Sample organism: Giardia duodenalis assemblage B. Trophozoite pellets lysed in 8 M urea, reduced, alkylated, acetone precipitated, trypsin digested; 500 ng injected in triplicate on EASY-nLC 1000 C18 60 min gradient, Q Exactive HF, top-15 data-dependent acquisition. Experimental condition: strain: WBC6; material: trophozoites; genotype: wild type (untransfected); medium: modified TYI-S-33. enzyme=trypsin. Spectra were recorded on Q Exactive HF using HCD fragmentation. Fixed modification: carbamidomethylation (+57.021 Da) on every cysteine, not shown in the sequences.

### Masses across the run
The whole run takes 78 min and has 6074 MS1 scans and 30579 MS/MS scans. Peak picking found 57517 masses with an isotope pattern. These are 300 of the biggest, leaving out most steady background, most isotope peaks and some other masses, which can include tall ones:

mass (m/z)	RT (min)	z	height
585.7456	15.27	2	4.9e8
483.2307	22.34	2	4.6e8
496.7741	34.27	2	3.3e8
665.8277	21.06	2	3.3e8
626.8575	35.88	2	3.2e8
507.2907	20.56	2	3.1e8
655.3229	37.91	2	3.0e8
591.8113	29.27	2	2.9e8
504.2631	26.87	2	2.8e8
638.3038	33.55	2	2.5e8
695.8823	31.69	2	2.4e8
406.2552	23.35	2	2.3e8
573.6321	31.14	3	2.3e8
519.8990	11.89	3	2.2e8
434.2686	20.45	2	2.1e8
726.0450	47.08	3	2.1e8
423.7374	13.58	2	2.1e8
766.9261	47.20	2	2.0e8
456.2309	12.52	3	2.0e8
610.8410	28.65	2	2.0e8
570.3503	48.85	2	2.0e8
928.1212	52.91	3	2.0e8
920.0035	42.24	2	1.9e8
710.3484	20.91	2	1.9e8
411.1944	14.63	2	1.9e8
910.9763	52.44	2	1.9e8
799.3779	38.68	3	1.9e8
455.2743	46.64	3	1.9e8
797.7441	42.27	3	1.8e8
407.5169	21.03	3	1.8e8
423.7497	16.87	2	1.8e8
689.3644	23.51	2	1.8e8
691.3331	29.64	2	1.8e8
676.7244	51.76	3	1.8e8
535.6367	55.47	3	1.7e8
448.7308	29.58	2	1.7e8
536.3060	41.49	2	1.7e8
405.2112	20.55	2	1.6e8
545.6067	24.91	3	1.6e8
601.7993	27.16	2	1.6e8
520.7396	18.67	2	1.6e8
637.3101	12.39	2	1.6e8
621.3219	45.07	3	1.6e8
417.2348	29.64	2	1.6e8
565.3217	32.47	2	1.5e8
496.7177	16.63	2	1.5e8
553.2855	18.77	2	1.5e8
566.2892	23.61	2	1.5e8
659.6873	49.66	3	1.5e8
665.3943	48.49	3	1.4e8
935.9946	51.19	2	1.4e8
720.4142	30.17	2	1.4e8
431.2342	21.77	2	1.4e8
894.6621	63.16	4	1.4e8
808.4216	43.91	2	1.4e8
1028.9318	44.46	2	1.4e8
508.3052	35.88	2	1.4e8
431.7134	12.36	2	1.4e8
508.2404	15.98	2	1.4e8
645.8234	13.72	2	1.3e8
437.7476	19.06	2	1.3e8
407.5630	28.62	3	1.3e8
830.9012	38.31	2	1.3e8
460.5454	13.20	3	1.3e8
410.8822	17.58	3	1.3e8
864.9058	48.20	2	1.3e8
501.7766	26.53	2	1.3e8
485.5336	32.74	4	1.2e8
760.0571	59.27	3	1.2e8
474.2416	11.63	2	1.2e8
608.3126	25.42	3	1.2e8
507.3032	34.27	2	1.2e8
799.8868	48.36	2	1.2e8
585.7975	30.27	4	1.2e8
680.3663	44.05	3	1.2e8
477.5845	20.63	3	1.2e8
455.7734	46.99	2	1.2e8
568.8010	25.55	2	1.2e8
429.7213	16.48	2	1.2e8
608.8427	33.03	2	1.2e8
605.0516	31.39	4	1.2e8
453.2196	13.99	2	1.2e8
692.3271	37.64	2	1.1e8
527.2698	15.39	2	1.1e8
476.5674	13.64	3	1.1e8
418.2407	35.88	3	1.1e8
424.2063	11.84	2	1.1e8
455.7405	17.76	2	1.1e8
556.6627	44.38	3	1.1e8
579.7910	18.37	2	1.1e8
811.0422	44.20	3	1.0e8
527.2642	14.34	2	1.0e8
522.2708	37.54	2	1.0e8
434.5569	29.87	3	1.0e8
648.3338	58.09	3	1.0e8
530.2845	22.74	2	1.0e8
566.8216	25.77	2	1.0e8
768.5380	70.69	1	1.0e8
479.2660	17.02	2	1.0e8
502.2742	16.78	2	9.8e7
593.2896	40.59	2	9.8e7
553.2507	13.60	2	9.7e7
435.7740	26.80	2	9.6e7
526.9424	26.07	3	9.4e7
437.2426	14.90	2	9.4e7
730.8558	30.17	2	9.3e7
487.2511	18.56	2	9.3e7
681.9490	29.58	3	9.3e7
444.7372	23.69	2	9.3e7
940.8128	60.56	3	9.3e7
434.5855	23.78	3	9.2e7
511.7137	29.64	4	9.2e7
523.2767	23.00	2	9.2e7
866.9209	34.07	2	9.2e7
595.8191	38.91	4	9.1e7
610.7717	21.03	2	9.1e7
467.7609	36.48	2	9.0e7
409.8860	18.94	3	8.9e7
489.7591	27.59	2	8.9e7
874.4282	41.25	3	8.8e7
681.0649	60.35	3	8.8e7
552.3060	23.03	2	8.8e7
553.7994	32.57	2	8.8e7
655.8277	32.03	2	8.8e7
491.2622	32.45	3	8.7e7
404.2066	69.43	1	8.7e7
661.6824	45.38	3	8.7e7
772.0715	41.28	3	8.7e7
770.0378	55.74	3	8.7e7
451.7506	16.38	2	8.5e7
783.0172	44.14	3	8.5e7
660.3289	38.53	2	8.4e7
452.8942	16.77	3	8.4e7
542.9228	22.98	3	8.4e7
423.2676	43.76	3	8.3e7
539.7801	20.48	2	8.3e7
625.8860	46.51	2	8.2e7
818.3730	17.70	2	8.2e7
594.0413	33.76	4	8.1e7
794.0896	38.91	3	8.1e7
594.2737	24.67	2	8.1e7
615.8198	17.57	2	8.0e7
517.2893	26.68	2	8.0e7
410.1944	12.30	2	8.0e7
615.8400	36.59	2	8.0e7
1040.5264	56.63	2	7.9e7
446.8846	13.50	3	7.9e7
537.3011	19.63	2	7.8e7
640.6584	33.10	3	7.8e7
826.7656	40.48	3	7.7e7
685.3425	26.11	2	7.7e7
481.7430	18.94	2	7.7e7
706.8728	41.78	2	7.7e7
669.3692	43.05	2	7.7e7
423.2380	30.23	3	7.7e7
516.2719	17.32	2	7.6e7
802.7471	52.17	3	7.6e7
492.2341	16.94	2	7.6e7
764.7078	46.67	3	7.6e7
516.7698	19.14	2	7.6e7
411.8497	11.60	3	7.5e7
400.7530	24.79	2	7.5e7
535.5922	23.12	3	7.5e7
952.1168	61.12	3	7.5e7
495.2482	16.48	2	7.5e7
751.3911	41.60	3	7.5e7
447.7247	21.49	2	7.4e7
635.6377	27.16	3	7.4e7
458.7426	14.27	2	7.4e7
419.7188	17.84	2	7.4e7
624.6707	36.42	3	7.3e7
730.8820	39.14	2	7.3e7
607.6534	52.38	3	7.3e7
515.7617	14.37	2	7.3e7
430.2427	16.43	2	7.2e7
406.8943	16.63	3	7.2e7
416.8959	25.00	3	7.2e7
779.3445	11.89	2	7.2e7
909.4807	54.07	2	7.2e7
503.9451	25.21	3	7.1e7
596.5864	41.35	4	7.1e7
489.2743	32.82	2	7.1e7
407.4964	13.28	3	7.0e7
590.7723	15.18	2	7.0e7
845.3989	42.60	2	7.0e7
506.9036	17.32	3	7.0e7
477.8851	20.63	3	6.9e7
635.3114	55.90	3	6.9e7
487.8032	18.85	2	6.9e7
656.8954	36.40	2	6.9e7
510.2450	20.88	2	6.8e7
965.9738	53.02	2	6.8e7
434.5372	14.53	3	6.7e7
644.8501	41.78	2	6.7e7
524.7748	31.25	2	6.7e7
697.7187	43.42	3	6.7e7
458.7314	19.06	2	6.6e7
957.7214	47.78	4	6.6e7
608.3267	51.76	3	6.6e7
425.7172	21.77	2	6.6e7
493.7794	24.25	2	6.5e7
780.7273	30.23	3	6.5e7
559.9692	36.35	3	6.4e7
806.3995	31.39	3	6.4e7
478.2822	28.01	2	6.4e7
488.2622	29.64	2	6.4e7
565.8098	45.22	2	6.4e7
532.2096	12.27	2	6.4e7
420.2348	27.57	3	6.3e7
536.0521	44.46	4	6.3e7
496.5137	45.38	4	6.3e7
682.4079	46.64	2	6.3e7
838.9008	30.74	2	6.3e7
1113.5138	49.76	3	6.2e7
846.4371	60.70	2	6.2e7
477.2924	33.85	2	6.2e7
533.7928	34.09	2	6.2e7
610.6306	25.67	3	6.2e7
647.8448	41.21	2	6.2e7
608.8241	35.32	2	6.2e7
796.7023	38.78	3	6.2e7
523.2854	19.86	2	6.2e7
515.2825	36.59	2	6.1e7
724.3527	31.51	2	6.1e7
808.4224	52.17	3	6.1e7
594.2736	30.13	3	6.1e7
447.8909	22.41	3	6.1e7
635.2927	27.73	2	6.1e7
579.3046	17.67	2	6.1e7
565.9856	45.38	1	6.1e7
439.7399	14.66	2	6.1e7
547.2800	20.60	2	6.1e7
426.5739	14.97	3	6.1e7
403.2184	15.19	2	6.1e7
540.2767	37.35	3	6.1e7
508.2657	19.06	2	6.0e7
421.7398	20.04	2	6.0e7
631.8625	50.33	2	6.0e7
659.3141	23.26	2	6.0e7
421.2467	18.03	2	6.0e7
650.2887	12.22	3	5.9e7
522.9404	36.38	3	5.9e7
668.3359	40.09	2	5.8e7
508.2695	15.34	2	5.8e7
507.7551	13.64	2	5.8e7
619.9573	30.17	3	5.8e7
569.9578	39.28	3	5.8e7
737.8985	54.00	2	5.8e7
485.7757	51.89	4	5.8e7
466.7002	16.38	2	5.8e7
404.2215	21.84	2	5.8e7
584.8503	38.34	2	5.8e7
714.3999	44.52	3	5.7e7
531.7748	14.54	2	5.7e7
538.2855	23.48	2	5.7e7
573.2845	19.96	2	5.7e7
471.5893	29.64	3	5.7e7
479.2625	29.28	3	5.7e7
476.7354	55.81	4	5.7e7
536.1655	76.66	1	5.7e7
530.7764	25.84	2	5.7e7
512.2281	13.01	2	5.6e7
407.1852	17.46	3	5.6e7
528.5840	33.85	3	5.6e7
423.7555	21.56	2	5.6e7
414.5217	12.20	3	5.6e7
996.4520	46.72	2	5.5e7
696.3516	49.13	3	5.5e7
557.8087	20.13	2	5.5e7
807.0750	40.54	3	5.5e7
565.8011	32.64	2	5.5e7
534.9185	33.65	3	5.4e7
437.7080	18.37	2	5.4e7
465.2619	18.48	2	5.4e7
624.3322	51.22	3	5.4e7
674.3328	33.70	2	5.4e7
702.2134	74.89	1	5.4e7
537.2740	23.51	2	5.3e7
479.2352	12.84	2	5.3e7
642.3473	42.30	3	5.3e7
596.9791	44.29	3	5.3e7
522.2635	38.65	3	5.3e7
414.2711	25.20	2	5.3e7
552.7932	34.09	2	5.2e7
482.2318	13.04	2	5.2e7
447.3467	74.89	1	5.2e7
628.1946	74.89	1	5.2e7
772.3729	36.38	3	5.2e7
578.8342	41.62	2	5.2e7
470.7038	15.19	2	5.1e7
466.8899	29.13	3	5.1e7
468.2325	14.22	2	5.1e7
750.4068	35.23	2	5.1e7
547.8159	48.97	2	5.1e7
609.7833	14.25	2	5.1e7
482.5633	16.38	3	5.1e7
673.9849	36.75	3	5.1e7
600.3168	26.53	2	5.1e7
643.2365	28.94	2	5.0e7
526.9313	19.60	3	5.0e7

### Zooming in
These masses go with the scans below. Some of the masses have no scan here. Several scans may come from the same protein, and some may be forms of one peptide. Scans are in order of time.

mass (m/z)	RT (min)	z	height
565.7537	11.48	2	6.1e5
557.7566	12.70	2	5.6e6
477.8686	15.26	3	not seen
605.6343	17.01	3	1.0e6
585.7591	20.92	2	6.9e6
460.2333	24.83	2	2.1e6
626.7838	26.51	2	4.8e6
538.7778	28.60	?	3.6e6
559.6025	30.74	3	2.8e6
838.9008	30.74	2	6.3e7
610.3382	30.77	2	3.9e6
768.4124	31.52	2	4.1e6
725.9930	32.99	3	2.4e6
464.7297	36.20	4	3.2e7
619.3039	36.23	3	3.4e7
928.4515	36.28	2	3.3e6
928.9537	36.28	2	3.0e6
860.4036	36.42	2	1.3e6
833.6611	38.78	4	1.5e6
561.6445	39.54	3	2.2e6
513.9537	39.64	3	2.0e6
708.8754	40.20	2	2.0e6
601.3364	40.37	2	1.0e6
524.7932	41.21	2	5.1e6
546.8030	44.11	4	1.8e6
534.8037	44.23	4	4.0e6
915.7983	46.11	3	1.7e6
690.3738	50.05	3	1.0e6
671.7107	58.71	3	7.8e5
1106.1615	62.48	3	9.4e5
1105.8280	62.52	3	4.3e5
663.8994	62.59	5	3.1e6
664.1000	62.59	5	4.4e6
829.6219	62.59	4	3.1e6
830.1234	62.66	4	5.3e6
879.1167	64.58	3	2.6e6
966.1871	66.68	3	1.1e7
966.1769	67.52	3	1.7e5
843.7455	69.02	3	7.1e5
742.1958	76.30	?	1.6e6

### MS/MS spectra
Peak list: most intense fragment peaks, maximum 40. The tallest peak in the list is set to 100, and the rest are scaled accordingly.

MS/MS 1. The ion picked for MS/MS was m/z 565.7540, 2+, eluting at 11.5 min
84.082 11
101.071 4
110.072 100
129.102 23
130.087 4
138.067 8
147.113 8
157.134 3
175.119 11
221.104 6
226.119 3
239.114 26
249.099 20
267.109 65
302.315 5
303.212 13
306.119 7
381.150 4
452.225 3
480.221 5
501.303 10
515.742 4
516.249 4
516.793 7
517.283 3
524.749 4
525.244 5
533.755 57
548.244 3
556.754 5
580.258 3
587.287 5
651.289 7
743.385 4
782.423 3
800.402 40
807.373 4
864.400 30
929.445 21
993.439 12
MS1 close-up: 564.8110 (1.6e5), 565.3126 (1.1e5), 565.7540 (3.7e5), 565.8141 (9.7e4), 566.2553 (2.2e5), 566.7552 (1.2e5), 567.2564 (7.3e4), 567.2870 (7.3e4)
Interpretation: HEGGVANSM[Oxidation]GR
Match probability: 99%
Identified fragments:
y1 175.119
y5 580.258
y6 651.289
y8 807.373
y9 864.400
y10 993.439
b2 267.109
b4 381.150
b5 480.221
y6-CH4SO 587.287
y8-CH4SO 743.385
y9-CH4SO 800.402
y10-CH4SO 929.445
b2-H2O 249.099
b3-H2O 306.119
a2 239.114
a5 452.225
precursor-CH4SO++ 533.755
precursor-H2O++ 556.754
Imm-H 110.072

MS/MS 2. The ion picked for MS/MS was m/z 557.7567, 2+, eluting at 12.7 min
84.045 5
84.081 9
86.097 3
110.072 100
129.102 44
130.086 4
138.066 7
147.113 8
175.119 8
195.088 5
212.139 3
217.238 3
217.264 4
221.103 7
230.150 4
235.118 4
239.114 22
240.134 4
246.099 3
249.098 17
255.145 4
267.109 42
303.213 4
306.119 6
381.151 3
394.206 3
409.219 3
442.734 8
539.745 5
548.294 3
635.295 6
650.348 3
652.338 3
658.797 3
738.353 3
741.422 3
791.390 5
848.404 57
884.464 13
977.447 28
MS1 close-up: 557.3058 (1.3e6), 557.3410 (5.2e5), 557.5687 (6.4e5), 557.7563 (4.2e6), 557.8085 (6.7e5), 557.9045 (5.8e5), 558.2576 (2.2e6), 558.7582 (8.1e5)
Against scan 1, this peptide measures about 15.99 Da lighter. Shared peaks include scan 1's b2, b4 and y1. Shifted by that mass: that scan's y6 to 635.295, y8 to 791.390, y9 to 848.404, y10 to 977.447.
Interpretation: HEGGVANSMGR
Match probability: 99%
Identified fragments:
y1 175.119
y6 635.295
y8 791.390
y9 848.404
y10 977.447
b2 267.109
b4 381.151
b2-H2O 249.098
b3-H2O 306.119
a2 239.114
Imm-E-H2O 84.045
Imm-H 110.072

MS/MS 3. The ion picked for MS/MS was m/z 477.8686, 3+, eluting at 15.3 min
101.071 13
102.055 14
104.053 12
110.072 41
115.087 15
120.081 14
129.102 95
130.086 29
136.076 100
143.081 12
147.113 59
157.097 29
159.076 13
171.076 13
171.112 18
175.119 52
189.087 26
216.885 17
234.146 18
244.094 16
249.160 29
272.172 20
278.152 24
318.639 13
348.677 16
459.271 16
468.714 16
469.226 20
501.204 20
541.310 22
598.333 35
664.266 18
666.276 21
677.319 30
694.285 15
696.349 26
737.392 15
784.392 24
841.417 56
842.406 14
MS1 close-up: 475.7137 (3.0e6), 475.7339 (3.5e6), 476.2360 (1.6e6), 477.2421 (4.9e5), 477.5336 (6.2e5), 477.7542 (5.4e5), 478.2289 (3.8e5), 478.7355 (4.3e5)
Interpretation: GRDDGYTSADDMK selected as M+1
Match probability: 90%
Identified fragments:
y1 147.113
y2 278.152
y6 666.276
b5 501.204
b6 664.266
y1-H2O 129.102
y1-NH3 130.086
Imm-M 104.053
Imm-Y 136.076

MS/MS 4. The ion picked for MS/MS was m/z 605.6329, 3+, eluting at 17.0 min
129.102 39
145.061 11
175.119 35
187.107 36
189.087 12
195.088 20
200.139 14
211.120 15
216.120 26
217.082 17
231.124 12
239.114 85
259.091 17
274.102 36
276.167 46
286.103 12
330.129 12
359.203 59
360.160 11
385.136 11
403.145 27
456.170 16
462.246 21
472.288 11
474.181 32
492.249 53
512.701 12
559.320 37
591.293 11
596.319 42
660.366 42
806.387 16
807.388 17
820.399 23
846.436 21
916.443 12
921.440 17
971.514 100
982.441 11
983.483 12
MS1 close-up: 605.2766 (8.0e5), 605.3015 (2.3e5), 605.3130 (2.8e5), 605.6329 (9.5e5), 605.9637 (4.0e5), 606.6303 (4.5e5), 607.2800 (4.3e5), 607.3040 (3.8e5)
Interpretation: DVKHPTSQTCTSIPSR selected as M+1
Match probability: 90%
Identified fragments:
y1 175.119
y3 359.203
y4 472.288
y5 559.320
y6 660.366
y7 820.399
y8 921.440
b4-H2O 462.246
a2 187.107

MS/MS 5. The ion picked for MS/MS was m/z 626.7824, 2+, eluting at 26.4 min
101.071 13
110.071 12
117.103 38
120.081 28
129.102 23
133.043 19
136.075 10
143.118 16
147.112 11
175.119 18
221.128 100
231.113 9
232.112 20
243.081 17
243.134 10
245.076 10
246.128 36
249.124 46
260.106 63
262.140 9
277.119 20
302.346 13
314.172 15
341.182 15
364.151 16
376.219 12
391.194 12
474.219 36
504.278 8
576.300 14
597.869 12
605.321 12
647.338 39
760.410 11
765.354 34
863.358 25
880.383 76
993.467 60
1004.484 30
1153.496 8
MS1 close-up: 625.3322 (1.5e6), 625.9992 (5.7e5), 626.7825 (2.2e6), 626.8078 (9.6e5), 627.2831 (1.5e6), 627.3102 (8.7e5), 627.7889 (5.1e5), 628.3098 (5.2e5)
Interpretation: VCIDCTLSER
Match probability: 90%
Identified fragments:
y1 175.119
y3 391.194
y4 504.278
y5 605.321
y6 765.354
y7 880.383
y8 993.467
y9 1153.496
b2 260.106
y7-NH3 863.358
a2 232.112
Imm-C(cam) 133.043
Further peaks fit a co-eluting peptide: TFDEIAAETQK (2+), giving y1 147.112, b2 249.124, b3 364.151, y3 376.219, y5 576.300, y6 647.338, y9 1004.484

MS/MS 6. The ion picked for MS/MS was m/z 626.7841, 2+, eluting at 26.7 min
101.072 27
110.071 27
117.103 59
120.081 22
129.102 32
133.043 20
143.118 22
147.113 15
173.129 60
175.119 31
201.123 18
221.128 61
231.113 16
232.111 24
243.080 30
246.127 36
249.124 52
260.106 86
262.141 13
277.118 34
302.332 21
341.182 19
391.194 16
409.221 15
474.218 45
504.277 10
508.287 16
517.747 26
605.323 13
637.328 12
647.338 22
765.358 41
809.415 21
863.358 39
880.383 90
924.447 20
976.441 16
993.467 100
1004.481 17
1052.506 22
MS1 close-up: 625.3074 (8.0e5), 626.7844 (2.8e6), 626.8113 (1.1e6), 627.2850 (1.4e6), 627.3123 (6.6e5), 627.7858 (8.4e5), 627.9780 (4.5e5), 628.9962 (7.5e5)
Same precursor as scan 5 and at about the same time. Shared peaks include that scan's b2, y1, y3, y4, y5, y6, y7 and y8.
Interpretation: VCIDCTLSER
Match probability: 99%
Identified fragments:
y1 175.119
y3 391.194
y4 504.277
y5 605.323
y6 765.358
y7 880.383
y8 993.467
b2 260.106
y7-NH3 863.358
y8-NH3 976.441
a2 232.111
Imm-C(cam) 133.043

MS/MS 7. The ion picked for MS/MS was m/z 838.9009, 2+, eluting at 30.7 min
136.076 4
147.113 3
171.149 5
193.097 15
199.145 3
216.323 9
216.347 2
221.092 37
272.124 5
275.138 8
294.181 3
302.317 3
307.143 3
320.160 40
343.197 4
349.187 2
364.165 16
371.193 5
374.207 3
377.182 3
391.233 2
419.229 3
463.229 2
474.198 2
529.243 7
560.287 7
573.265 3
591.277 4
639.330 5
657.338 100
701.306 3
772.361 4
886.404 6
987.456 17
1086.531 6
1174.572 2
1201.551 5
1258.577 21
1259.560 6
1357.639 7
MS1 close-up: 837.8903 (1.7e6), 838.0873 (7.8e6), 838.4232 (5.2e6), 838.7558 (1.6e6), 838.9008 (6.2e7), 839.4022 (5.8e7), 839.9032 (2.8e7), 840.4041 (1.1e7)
Interpretation: GYVVGDVTNDPPVGCK
Match probability: 99%
Identified fragments:
y1 147.113
y2 307.143
y3 364.165
y4 463.229
y5 560.287
y6 657.338
y7 772.361
y8 886.404
y9 987.456
y10 1086.531
y11 1201.551
y12 1258.577
y13 1357.639
b2 221.092
b3 320.160
b4 419.229
b6 591.277
b6-H2O 573.265
a2 193.097
a4 391.233
VV-CO internal 171.149
VV internal 199.145
VGD internal 272.124
PPV internal 294.181
VVGD internal 371.193
Imm-Y 136.076

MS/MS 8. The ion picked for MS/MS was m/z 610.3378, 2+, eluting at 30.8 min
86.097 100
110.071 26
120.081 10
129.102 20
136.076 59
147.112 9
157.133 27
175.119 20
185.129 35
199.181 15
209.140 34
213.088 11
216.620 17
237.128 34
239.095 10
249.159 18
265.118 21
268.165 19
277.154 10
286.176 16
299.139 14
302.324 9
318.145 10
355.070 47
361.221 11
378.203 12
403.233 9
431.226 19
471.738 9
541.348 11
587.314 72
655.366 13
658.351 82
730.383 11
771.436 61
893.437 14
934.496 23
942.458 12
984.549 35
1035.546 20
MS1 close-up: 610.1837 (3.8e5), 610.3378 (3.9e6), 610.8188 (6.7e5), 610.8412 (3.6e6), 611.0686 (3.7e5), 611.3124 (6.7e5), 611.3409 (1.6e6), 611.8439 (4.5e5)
Interpretation: IATYLAPESVR
Match probability: 99%
Identified fragments:
y1 175.119
y3 361.221
y5 587.314
y6 658.351
y7 771.436
y8 934.496
y9 1035.546
b2 185.129
b3 286.176
b3-H2O 268.165
b4-H2O 431.226
a2 157.133
YL-CO internal 249.159
TY internal 265.118
YL internal 277.154
TYL internal 378.203
Imm-L/I 86.097
Imm-Y 136.076

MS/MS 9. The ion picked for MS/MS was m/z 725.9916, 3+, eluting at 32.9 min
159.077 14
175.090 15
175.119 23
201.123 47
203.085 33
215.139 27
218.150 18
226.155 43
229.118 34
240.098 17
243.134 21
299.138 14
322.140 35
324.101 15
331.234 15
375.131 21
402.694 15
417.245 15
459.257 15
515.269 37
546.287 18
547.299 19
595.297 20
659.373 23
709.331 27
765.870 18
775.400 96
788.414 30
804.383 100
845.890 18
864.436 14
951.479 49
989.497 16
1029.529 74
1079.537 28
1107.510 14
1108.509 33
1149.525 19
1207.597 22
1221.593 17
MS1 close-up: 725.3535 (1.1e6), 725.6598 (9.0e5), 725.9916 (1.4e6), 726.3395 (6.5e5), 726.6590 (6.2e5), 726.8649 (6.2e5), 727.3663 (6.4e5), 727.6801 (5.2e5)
Interpretation: TGYYCLSGEDPKPCPAGFR selected as M+1
Match probability: 99%
From: Uncharacterized protein (QR46_3045, A0A132NSA9)
Identified fragments:
y1 175.119
y5 547.299
y7 804.383
y7++ 402.694
y9 1029.529
y9++ 515.269
y13++ 709.331
y14++ 765.870
y15++ 845.890
b2 159.077
b3 322.140

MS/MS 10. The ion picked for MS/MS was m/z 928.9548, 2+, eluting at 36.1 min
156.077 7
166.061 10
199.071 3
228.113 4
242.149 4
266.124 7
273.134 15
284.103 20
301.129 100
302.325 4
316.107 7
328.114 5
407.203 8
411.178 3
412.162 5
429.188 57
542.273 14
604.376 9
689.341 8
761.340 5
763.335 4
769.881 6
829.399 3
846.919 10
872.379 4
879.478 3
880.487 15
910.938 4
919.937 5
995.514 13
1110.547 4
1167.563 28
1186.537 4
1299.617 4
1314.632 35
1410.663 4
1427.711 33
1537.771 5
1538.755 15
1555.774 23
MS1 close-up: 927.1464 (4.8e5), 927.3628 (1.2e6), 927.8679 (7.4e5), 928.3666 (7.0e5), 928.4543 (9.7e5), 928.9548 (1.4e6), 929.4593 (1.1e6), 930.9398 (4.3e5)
Interpretation: YHQLFGDDFESTLRK selected as M+1
Match probability: 99%
Identified fragments:
y5 604.376
y7 880.487
y8 995.514
y9 1110.547
y10 1167.563
y11 1314.632
y12 1427.711
y13 1555.774
y14++ 846.919
b2 301.129
b3 429.188
b4 542.273
b5 689.341
y13-H2O 1537.771
y13-NH3 1538.755
y13-NH3++ 769.881
b3-H2O 411.178
b3-NH3 412.162
a2 273.134
precursor-NH3++ 919.937
QL internal 242.149
HQ internal 266.124

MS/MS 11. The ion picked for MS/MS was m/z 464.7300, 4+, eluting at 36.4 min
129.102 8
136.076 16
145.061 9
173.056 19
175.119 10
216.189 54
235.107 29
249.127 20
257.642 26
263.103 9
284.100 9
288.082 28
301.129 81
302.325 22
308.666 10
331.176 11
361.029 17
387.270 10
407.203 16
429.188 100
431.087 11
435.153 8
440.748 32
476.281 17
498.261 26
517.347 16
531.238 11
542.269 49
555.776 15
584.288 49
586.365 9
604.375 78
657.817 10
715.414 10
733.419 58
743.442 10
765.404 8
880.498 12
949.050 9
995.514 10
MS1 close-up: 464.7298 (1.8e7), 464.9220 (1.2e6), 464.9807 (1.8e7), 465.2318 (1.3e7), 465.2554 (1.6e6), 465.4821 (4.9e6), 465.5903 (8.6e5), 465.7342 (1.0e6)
Interpretation: YHQLFGDDFESTLRK
Match probability: 99%
Identified fragments:
y4 517.347
y5 604.375
y6 733.419
y7 880.498
y7++ 440.748
y8 995.514
y8++ 498.261
y9++ 555.776
y10++ 584.288
y11++ 657.817
b2 301.129
b3 429.188
b4 542.269
y1-H2O 129.102
y5-H2O 586.365
y6-H2O 715.414
GD-CO internal 145.061
GD internal 173.056
DF-CO internal 235.107
DF internal 263.103
GDD internal 288.082
FGDD internal 435.153
Imm-Y 136.076

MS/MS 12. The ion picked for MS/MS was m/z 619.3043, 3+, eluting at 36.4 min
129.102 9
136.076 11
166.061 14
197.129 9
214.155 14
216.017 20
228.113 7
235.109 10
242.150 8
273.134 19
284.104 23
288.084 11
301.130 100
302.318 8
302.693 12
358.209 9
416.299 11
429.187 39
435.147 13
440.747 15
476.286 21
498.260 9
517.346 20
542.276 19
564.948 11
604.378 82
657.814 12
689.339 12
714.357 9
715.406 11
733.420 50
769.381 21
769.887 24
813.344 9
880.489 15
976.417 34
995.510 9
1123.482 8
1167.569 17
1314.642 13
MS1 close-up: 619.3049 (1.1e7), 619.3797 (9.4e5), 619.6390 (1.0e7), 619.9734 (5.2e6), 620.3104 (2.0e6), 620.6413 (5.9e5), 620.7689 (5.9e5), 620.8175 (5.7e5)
Same neutral mass as scan 11, at another charge and at about the same time. The peaks in common include that scan's y4, y5, y6, y7, y7++, y8, y8++ and y11++.
Interpretation: YHQLFGDDFESTLRK
Match probability: 99%
Identified fragments:
y3 416.299
y4 517.346
y5 604.378
y5++ 302.693
y6 733.420
y7 880.489
y7++ 440.747
y8 995.510
y8++ 498.260
y10 1167.569
y11 1314.642
y11++ 657.814
y12++ 714.357
y14+++ 564.948
b2 301.130
b3 429.187
b4 542.276
b5 689.339
b8 976.417
b9 1123.482
y1-H2O 129.102
y6-H2O 715.406
y6-H2O++ 358.209
y13-H2O++ 769.381
y13-NH3++ 769.887
a2 273.134
QL-CO internal 214.155
QL internal 242.150
GDD internal 288.084
Imm-Y 136.076

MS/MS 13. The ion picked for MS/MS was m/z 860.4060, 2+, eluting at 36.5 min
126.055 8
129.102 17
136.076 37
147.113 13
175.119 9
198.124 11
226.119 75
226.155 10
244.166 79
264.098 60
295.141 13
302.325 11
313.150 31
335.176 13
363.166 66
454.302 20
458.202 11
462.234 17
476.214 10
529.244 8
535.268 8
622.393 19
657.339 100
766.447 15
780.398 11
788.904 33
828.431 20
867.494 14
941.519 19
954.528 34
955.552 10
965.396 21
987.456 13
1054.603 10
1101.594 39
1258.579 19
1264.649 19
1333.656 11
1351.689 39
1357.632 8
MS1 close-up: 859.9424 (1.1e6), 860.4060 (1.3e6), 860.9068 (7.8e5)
Interpretation: [Carbamyl]-GYVVGDVTNDPPVGCK
Match probability: 40%
Next best: something unlisted (60%)
Identified fragments:
y1 147.113
y6 657.339
y9 987.456
y12 1258.579
y13 1357.632
b2 264.098
b3 363.166
b4 462.234
y1-H2O 129.102
Imm-Y 136.076

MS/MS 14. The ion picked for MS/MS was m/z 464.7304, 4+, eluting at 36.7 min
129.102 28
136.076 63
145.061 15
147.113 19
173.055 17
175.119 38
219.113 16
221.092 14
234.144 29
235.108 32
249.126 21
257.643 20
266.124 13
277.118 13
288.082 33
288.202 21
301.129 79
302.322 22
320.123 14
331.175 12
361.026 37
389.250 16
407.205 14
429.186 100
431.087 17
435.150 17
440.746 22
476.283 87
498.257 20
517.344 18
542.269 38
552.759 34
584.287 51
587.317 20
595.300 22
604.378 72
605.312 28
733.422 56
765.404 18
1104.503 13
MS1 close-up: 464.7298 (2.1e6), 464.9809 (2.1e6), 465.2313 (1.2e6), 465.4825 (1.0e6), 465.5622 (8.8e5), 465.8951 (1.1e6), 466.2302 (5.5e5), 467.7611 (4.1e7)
Same neutral mass as scan 12, at another charge and at about the same time. Shared peaks include scan 12's b2, b3, b4, y4, y5, y6, y7++ and y8++.
Interpretation: YHQLFGDDFESTLRK
Match probability: 99%
Identified fragments:
y1 147.113
y4 517.344
y5 604.378
y6 733.422
y7++ 440.746
y8++ 498.257
y10++ 584.287
b2 301.129
b3 429.186
b4 542.269
y1-H2O 129.102
GD-CO internal 145.061
GD internal 173.055
HQ internal 266.124
FE internal 277.118
GDD internal 288.082
FGD internal 320.123
FGDD internal 435.150
Imm-Y 136.076

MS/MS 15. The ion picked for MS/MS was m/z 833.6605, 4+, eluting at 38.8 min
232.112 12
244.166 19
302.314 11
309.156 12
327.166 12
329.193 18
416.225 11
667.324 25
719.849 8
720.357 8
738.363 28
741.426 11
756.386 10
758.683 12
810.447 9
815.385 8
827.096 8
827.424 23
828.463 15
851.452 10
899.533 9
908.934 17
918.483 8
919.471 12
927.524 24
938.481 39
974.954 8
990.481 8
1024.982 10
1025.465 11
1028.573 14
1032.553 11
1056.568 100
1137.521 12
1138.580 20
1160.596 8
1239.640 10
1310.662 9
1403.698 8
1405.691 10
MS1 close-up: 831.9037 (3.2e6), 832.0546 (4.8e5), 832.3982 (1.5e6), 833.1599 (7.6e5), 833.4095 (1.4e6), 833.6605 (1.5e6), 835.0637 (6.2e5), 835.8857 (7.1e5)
Interpretation: LRTELQSVEPQTMSSMNSATSISIAGGHSPGR selected as M+2
Match probability: 98%
Identified fragments:
y3 329.193
y4 416.225
y7 667.324
y8 738.363
y9 851.452
y10 938.481
y12 1138.580
y13 1239.640
y14 1310.662
y16++ 756.386
y19++ 908.934
y21++ 1024.982
y23++ 1137.521
y23+++ 758.683
b6 741.426
b7 828.463
b8 927.524
b9 1056.568
y8-H2O 720.357
b7-H2O 810.447
a8 899.533
a9 1028.573
PQT-H2O internal 309.156
PQT internal 327.166

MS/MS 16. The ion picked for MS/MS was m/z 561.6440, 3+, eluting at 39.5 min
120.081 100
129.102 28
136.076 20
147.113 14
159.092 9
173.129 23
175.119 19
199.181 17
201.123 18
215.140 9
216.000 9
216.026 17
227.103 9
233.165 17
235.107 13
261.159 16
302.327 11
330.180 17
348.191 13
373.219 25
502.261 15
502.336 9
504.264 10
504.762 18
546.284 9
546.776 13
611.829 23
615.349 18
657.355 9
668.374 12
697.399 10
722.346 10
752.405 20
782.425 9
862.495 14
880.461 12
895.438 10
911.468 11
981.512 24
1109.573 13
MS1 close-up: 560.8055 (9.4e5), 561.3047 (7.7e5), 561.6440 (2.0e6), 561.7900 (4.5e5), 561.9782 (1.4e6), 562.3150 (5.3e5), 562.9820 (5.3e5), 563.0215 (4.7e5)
Interpretation: LSFLLQTQHIEPTR
Match probability: 99%
Identified fragments:
y1 175.119
y3 373.219
y4 502.261
y5 615.349
y6 752.405
y7 880.461
y8 981.512
y9 1109.573
y10++ 611.829
y11++ 668.374
b2 201.123
b3 348.191
y9-H2O++ 546.284
y9-NH3++ 546.776
b3-H2O 330.180
a2 173.129
EP internal 227.103
FL-CO internal 233.165
SF internal 235.107
FL internal 261.159
Imm-F 120.081

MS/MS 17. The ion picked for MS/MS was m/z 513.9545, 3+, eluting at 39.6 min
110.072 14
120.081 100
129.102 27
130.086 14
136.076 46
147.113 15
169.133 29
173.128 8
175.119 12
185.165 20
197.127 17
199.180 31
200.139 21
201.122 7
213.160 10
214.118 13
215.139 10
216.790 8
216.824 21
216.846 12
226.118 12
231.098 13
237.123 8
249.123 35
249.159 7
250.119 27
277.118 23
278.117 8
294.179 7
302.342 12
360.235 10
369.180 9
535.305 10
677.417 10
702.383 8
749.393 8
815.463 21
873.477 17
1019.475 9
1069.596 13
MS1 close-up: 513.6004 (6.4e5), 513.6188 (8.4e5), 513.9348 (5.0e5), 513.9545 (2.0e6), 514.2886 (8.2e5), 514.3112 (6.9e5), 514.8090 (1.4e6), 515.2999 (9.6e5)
Interpretation: GSVNIPVGDILDGRK
Match probability: 90%
Identified fragments:
y1 147.113
y3 360.235
y8 873.477
y10 1069.596
y10++ 535.305
y1-H2O 129.102
y1-NH3 130.086
b3-H2O 226.118

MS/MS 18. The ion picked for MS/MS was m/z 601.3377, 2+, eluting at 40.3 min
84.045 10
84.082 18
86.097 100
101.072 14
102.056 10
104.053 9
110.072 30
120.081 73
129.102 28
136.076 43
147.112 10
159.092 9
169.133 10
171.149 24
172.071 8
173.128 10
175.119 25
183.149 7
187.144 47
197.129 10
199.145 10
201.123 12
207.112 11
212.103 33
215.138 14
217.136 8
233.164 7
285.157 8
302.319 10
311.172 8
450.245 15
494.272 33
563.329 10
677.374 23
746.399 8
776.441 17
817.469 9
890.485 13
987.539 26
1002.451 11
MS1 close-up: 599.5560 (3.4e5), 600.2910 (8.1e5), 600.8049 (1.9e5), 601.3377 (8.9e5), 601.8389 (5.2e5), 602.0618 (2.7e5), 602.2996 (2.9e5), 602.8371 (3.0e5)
Interpretation: TLPNVNIAFGR
Match probability: 99%
From: Uncharacterized protein (QR46_3045, A0A132NSA9)
Identified fragments:
y1 175.119
y4 450.245
y5 563.329
y6 677.374
y7 776.441
y8 890.485
y9 987.539
y9++ 494.272
b2 215.138
b2-H2O 197.129
a2 187.144
PN internal 212.103
PNV internal 311.172
Imm-L/I 86.097
Imm-F 120.081

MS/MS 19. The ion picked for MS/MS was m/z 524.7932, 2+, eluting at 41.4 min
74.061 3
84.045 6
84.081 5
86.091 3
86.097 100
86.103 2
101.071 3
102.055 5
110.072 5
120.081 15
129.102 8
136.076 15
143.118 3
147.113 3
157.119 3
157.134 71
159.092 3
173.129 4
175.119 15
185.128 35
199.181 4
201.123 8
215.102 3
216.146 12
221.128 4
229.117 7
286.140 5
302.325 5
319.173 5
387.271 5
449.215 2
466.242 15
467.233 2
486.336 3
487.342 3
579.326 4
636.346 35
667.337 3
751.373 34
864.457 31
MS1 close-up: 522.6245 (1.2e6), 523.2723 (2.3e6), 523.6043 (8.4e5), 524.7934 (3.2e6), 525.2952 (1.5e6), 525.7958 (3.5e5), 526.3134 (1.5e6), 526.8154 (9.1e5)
Interpretation: AIIDGIFGSR
Match probability: 99%
Identified fragments:
y1 175.119
y3 319.173
y4 466.242
y5 579.326
y6 636.346
y7 751.373
y8 864.457
b2 185.128
y4-NH3 449.215
a2 157.134
ID-CO internal 201.123
ID internal 229.117
IDG internal 286.140
Imm-L/I 86.097
Imm-F 120.081

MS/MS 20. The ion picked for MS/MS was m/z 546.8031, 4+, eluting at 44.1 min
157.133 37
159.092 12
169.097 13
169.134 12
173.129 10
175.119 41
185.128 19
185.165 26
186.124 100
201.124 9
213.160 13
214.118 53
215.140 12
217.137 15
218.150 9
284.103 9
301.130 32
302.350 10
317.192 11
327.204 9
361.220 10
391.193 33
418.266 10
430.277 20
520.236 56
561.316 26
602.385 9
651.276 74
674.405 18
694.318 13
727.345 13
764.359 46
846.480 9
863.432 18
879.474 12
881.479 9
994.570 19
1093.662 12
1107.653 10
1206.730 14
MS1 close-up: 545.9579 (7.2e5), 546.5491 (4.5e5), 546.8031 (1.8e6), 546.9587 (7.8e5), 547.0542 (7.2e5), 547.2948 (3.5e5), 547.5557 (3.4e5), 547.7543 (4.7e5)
Interpretation: NVIGPVRKDDILVLMESER selected as M+1
Match probability: 90%
Identified fragments:
y1 175.119
y3 391.193
y4 520.236
y5 651.276
y6 764.359
y7 863.432
b2 214.118
b3 327.204
a2 186.124
VI-CO internal 185.165
VI internal 213.160

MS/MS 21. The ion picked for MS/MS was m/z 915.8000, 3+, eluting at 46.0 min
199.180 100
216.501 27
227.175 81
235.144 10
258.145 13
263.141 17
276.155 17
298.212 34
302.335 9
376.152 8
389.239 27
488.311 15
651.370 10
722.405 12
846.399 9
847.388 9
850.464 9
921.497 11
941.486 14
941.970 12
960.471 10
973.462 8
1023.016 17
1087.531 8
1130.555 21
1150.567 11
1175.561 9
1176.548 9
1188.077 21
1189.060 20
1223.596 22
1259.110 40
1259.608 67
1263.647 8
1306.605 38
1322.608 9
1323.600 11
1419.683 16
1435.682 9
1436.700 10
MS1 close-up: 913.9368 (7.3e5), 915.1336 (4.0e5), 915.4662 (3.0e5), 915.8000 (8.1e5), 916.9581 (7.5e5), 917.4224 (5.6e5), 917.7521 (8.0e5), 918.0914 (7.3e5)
Interpretation: LLAADSQYSRPFLMNDAQAYVIEK selected as M+2
Match probability: 99%
From: Uncharacterized protein (QR46_3045, A0A132NSA9)
Identified fragments:
y2 276.155
y3 389.239
y4 488.311
y5 651.370
y6 722.405
y7 850.464
y8 921.497
y10 1150.567
y16++ 941.486
y17++ 1023.016
y19++ 1130.555
y20++ 1188.077
y21++ 1223.596
y22++ 1259.110
b2 227.175
b3 298.212
y2-H2O 258.145
b10-H2O 1087.531
a2 199.180
YV-CO internal 235.144
YV internal 263.141
y22++ isotope 1259.608

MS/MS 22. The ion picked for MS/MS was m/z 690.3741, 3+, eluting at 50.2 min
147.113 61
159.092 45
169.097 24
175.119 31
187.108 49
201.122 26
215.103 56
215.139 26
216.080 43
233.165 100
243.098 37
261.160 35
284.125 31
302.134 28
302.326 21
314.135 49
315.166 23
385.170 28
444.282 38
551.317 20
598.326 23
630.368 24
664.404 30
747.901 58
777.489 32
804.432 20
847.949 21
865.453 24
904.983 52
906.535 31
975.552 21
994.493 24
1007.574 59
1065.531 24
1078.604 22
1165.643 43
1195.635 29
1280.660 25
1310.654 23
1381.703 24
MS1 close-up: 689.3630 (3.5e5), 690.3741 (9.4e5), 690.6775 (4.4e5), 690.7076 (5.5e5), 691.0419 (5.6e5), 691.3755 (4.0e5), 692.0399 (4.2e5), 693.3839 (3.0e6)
Interpretation: IFNSLLADGYFERVPSIK
Match probability: 99%
Identified fragments:
y1 147.113
y4 444.282
y8 975.552
y10 1195.635
y10++ 598.326
y11 1310.654
y12 1381.703
y13++ 747.901
y14++ 804.432
y15++ 847.949
y16++ 904.983
b2 261.160
a2 233.165
NSL internal 315.166

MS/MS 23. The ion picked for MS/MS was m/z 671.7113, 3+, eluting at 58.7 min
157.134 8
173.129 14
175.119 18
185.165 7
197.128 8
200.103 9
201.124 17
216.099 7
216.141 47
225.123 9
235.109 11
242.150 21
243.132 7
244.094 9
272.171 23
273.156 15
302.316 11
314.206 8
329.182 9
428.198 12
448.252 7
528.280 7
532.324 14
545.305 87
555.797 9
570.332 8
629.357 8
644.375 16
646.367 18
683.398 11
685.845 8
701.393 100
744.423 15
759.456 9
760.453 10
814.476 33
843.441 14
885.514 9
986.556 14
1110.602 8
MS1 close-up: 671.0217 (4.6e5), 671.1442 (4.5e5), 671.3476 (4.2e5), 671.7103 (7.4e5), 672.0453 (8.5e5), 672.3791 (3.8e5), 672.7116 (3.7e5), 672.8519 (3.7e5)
Interpretation: LQSQLLCLATALGVPVSSR
Match probability: 99%
From: Nucleoporin NSP1-like C-terminal domain-containing protein (QR46_0855, A0A132NYK8)
Identified fragments:
y1 175.119
y4 448.252
y5 545.305
y5++ 273.156
y6 644.375
y7 701.393
y8 814.476
y9 885.514
y10 986.556
b2 242.150
b3 329.182
b5 570.332
b7 843.441
y5-NH3 528.280
b2-NH3 225.123
b10-H2O 1110.602
VP internal 197.128
QS internal 216.099

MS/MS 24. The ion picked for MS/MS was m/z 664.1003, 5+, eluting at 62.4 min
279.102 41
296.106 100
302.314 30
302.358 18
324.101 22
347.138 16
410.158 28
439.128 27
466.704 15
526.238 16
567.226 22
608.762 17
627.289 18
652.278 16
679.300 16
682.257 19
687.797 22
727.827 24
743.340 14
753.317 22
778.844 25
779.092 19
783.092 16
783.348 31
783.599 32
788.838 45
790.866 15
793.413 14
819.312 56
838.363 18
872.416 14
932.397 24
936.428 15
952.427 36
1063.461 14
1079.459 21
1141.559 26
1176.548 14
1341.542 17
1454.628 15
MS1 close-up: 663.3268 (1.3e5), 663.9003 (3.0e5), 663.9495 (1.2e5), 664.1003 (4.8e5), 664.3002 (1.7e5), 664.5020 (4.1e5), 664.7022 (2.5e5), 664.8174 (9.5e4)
Interpretation: SVCYDEAGNRLHSAMAVLDFFLHDCKME selected as M+1
Match probability: 85%
Next best: something unlisted (15%)
Identified fragments:
y2 279.102
y4 567.226
y5 682.257
y6 819.312
y6++ 410.158
y7 932.397
y7++ 466.704
y8 1079.459
y10 1341.542
y11 1454.628
y11++ 727.827
b3 347.138
CYD internal 439.128

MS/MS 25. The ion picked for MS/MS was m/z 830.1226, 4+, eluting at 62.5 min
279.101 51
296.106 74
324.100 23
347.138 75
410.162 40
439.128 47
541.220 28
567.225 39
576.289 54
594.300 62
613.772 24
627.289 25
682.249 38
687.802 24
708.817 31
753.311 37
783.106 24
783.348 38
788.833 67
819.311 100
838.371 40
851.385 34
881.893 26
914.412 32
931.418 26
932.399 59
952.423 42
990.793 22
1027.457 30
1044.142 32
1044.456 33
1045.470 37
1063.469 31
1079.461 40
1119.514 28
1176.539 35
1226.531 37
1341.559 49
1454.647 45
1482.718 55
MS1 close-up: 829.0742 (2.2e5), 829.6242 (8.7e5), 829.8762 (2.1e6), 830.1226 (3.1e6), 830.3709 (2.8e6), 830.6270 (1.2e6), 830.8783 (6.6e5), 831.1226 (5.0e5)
Interpretation: SVCYDEAGNRLHSAMAVLDFFLHDCKME selected as M+2
Match probability: 90%
Identified fragments:
y2 279.101
y4 567.225
y5 682.249
y6 819.311
y6++ 410.162
y7 932.399
y8 1079.461
y9 1226.531
y9++ 613.772
y10 1341.559
y11 1454.647
b3 347.138
b16++ 881.893
b17++ 931.418
b19++ 1045.470
CY-CO internal 296.106
CY internal 324.100
CYD internal 439.128
HDCK internal 541.220

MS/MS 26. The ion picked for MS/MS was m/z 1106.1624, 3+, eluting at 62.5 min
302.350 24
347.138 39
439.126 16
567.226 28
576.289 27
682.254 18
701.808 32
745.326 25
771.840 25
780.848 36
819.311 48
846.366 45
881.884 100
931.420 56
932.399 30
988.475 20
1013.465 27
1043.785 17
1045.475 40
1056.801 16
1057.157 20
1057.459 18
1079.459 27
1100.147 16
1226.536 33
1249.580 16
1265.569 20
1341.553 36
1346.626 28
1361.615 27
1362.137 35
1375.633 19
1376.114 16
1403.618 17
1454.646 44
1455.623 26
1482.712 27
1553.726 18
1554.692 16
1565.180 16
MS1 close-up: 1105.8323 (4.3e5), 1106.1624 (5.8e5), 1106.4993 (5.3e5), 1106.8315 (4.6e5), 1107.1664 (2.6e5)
Interpretation: SVCYDEAGNRLHSAMAVLDFFLHDCKME selected as M+1
Match probability: 99%
Identified fragments:
y4 567.226
y5 682.254
y6 819.311
y7 932.399
y8 1079.459
y9 1226.536
y10 1341.553
y11 1454.646
y12 1553.726
y26++ 1565.180
b3 347.138
b11 1265.569
b12++ 701.808
b13++ 745.326
b14++ 780.848
b15++ 846.366
b16++ 881.884
b17++ 931.420
b19++ 1045.475
b14-H2O++ 771.840
precursor-NH3+++ 1100.147
CYD internal 439.126

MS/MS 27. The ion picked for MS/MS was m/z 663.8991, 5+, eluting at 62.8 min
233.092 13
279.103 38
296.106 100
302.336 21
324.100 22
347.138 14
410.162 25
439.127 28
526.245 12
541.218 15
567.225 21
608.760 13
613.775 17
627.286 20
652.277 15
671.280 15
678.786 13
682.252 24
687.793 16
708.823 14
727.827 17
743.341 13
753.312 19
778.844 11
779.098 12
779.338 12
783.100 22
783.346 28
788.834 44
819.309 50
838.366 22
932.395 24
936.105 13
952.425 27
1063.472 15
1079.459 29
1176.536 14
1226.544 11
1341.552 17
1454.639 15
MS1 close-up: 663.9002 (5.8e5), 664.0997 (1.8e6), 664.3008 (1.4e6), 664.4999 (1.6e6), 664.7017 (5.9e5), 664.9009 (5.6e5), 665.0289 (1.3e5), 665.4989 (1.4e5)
Interpretation: SVCYDEAGNRLHSAMAVLDFFLHDCKME
Match probability: 90%
Identified fragments:
y2 279.103
y4 567.225
y5 682.252
y6 819.309
y6++ 410.162
y7 932.395
y8 1079.459
y9 1226.544
y9++ 613.775
y10 1341.552
y10++ 671.280
y11 1454.639
y11++ 727.827
y24+++ 936.105
b3 347.138
CYD internal 439.127
HDCK internal 541.218

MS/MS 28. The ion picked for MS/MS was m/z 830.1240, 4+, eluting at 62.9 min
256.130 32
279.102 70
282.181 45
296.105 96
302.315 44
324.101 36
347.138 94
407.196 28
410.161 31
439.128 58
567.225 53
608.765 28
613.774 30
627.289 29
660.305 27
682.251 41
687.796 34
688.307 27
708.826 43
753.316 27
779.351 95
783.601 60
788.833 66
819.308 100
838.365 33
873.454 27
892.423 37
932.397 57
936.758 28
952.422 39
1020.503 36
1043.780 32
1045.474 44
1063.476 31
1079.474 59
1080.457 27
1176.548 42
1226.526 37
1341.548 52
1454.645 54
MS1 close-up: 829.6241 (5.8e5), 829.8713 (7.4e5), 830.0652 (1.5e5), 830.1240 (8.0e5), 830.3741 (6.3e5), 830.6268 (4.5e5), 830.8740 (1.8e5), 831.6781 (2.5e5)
Interpretation: SVCYDEAGNRLHSAMAVLDFFLHDCKME selected as M+2
Match probability: 90%
Identified fragments:
y2 279.102
y3 407.196
y4 567.225
y5 682.251
y6 819.308
y6++ 410.161
y7 932.397
y8 1079.474
y9 1226.526
y9++ 613.774
y10 1341.548
y11 1454.645
y26+++ 1043.780
b3 347.138
b19++ 1045.474
CY-CO internal 296.105
CY internal 324.101
CYD internal 439.128

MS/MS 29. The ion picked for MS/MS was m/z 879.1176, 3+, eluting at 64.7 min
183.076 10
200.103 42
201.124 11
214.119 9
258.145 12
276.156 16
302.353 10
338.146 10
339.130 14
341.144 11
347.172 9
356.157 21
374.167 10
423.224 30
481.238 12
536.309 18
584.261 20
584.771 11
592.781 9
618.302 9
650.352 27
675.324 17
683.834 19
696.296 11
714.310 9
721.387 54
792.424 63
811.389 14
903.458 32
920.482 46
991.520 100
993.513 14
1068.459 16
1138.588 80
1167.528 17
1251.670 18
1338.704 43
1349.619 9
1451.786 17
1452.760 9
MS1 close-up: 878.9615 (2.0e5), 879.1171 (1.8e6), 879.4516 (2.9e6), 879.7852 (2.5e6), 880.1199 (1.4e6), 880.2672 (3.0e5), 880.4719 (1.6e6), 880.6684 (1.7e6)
Interpretation: QASSPDQKENVLSLFAQAANLFEK
Match probability: 99%
Identified fragments:
y2 276.156
y3 423.224
y4 536.309
y5 650.352
y6 721.387
y7 792.424
y8 920.482
y9 991.520
y10 1138.588
y11 1251.670
y12 1338.704
y13 1451.786
b2 200.103
b4 374.167
b7 714.310
b11++ 592.781
y2-H2O 258.145
y8-NH3 903.458
b2-NH3 183.076
b4-H2O 356.157
b7-H2O 696.296
b10-NH3 1068.459
b11-NH3 1167.528
b13-H2O++ 683.834
LS internal 201.124
NV internal 214.119
PDQ internal 341.144
FAQ internal 347.172

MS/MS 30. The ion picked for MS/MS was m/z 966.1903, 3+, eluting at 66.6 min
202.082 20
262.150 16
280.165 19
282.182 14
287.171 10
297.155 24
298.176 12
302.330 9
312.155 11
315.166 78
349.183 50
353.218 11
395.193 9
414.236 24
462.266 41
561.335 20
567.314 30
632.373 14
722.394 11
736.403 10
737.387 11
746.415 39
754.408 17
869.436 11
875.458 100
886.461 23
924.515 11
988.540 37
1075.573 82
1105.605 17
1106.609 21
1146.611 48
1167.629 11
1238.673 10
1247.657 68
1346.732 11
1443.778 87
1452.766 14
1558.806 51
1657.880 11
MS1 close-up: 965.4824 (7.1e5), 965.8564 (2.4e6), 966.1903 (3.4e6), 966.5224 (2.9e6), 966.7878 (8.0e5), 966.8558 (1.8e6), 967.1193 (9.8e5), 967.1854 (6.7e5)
Interpretation: NSIVGSTLNPLAAVDPVTASIENAVLSSR selected as M+1
Match probability: 99%
Identified fragments:
y2 262.150
y3 349.183
y4 462.266
y5 561.335
y6 632.373
y7 746.415
y8 875.458
y9 988.540
y10 1075.573
y11 1146.611
y12 1247.657
y13 1346.732
y14 1443.778
y14++ 722.394
y15 1558.806
y16 1657.880
b2 202.082
b3 315.166
b4 414.236
b9 886.461
b12 1167.629
b13 1238.673
b15 1452.766
b3-H2O 297.155
b8-H2O 754.408
b9-NH3 869.436
a3 287.171
PVT-H2O internal 280.165
PLA internal 282.182
PVT internal 298.176
VDP internal 312.155
PLAA internal 353.218
PLAAVD internal 567.314

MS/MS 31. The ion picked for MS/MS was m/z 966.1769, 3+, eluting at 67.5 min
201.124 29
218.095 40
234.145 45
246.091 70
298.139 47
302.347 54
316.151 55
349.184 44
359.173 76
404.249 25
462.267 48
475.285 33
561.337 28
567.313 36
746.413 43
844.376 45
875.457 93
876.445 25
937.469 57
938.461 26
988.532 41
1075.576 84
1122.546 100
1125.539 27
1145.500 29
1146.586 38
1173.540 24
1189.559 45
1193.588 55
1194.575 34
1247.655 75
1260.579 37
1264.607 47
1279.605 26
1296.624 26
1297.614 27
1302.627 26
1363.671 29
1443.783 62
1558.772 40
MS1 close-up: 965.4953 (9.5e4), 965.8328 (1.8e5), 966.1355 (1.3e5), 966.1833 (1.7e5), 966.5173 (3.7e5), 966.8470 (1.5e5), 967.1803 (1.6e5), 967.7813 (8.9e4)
Interpretation: N[Deamidated]SIVGSTLNPLAAVDPVTASIENAVLSSR
Match probability: 85%
Next best: something unlisted (15%)
Identified fragments:
y3 349.184
y4 462.267
y5 561.337
y7 746.413
y8 875.457
y9 988.532
y10 1075.576
y12 1247.655
y14 1443.783
b3 316.151
b3-H2O 298.139
PLAAVD internal 567.313

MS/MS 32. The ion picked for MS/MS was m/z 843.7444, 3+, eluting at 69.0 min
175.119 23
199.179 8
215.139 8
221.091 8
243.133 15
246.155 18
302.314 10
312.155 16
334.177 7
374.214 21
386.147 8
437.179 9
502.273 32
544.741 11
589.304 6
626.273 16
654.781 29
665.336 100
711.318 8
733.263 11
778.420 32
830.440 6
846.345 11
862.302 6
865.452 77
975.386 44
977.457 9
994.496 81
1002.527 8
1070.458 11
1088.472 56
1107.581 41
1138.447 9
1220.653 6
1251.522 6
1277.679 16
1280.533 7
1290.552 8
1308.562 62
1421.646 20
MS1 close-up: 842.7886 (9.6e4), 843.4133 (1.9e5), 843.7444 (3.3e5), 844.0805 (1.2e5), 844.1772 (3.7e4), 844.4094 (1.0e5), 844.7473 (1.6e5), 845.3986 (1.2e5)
Interpretation: IPCQTMDELYGLLESLYQQAR selected as M+1
Match probability: 98%
From: Nucleoporin NSP1-like C-terminal domain-containing protein (QR46_0855, A0A132NYK8)
Identified fragments:
y1 175.119
y2 246.155
y3 374.214
y4 502.273
y5 665.336
y6 778.420
y7 865.452
y8 994.496
y9 1107.581
y10 1220.653
y11 1277.679
b7 846.345
b8 975.386
b9 1088.472
b10 1251.522
b11 1308.562
b12 1421.646
y8-NH3 977.457
b9-H2O 1070.458
b11-H2O 1290.552
EL-CO internal 215.139
YG internal 221.091
EL internal 243.133
LYG internal 334.177
PCQ internal 386.147
PCQTMD internal 733.263

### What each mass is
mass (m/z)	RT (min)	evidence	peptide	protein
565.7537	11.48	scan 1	HEGGVANSM[Oxidation]GR	-
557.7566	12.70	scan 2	HEGGVANSMGR	-
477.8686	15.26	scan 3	GRDDGYTSADDMK selected as M+1	-
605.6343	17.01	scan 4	DVKHPTSQTCTSIPSR selected as M+1	-
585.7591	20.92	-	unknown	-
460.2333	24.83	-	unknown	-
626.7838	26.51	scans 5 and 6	VCIDCTLSER	-
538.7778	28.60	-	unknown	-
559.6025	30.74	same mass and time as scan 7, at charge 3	GYVVGDVTNDPPVGCK	-
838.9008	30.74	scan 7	GYVVGDVTNDPPVGCK	-
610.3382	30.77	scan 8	IATYLAPESVR	-
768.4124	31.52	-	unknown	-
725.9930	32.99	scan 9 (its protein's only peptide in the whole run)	TGYYCLSGEDPKPCPAGFR selected as M+1	Uncharacterized protein (A0A132NSA9) (rests on one peptide)
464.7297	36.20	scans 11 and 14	YHQLFGDDFESTLRK	-
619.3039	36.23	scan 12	YHQLFGDDFESTLRK	-
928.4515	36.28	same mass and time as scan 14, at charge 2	YHQLFGDDFESTLRK	-
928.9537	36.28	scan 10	YHQLFGDDFESTLRK selected as M+1	-
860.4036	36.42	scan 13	[Carbamyl]-GYVVGDVTNDPPVGCK (only a guess)	-
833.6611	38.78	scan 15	LRTELQSVEPQTMSSMNSATSISIAGGHSPGR selected as M+2	-
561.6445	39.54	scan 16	LSFLLQTQHIEPTR	-
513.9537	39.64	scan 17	GSVNIPVGDILDGRK	-
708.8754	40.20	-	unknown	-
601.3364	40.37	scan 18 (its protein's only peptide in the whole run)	TLPNVNIAFGR	Uncharacterized protein (A0A132NSA9) (rests on one peptide)
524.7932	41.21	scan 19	AIIDGIFGSR	-
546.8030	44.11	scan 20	NVIGPVRKDDILVLMESER selected as M+1	-
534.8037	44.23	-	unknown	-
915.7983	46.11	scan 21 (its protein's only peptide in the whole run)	LLAADSQYSRPFLMNDAQAYVIEK selected as M+2	Uncharacterized protein (A0A132NSA9) (rests on one peptide)
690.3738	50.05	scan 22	IFNSLLADGYFERVPSIK	-
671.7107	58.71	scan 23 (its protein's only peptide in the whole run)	LQSQLLCLATALGVPVSSR	Nucleoporin NSP1-like C-terminal domain-containing protein (A0A132NYK8) (rests on one peptide)
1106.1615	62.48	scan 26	SVCYDEAGNRLHSAMAVLDFFLHDCKME selected as M+1	-
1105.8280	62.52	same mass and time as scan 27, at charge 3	SVCYDEAGNRLHSAMAVLDFFLHDCKME	-
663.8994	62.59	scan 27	SVCYDEAGNRLHSAMAVLDFFLHDCKME	-
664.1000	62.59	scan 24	SVCYDEAGNRLHSAMAVLDFFLHDCKME selected as M+1	-
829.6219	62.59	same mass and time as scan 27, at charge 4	SVCYDEAGNRLHSAMAVLDFFLHDCKME	-
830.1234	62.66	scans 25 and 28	SVCYDEAGNRLHSAMAVLDFFLHDCKME selected as M+2	-
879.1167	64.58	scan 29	QASSPDQKENVLSLFAQAANLFEK	-
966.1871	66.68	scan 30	NSIVGSTLNPLAAVDPVTASIENAVLSSR selected as M+1	-
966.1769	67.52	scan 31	N[Deamidated]SIVGSTLNPLAAVDPVTASIENAVLSSR	-
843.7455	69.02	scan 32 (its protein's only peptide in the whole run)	IPCQTMDELYGLLESLYQQAR selected as M+1	Nucleoporin NSP1-like C-terminal domain-containing protein (A0A132NYK8) (rests on one peptide)
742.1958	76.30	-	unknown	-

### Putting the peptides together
- Scans 9, 18 and 21: 3 peptides of Uncharacterized protein (QR46_3045, A0A132NSA9). These scans cover residues 385-408, 539-549 and 1229-1247 of its 1677 residues.
- Scans 23 and 32: 2 peptides of Nucleoporin NSP1-like C-terminal domain-containing protein (QR46_0855, A0A132NYK8). These scans cover residues 315-354 of its 364 residues.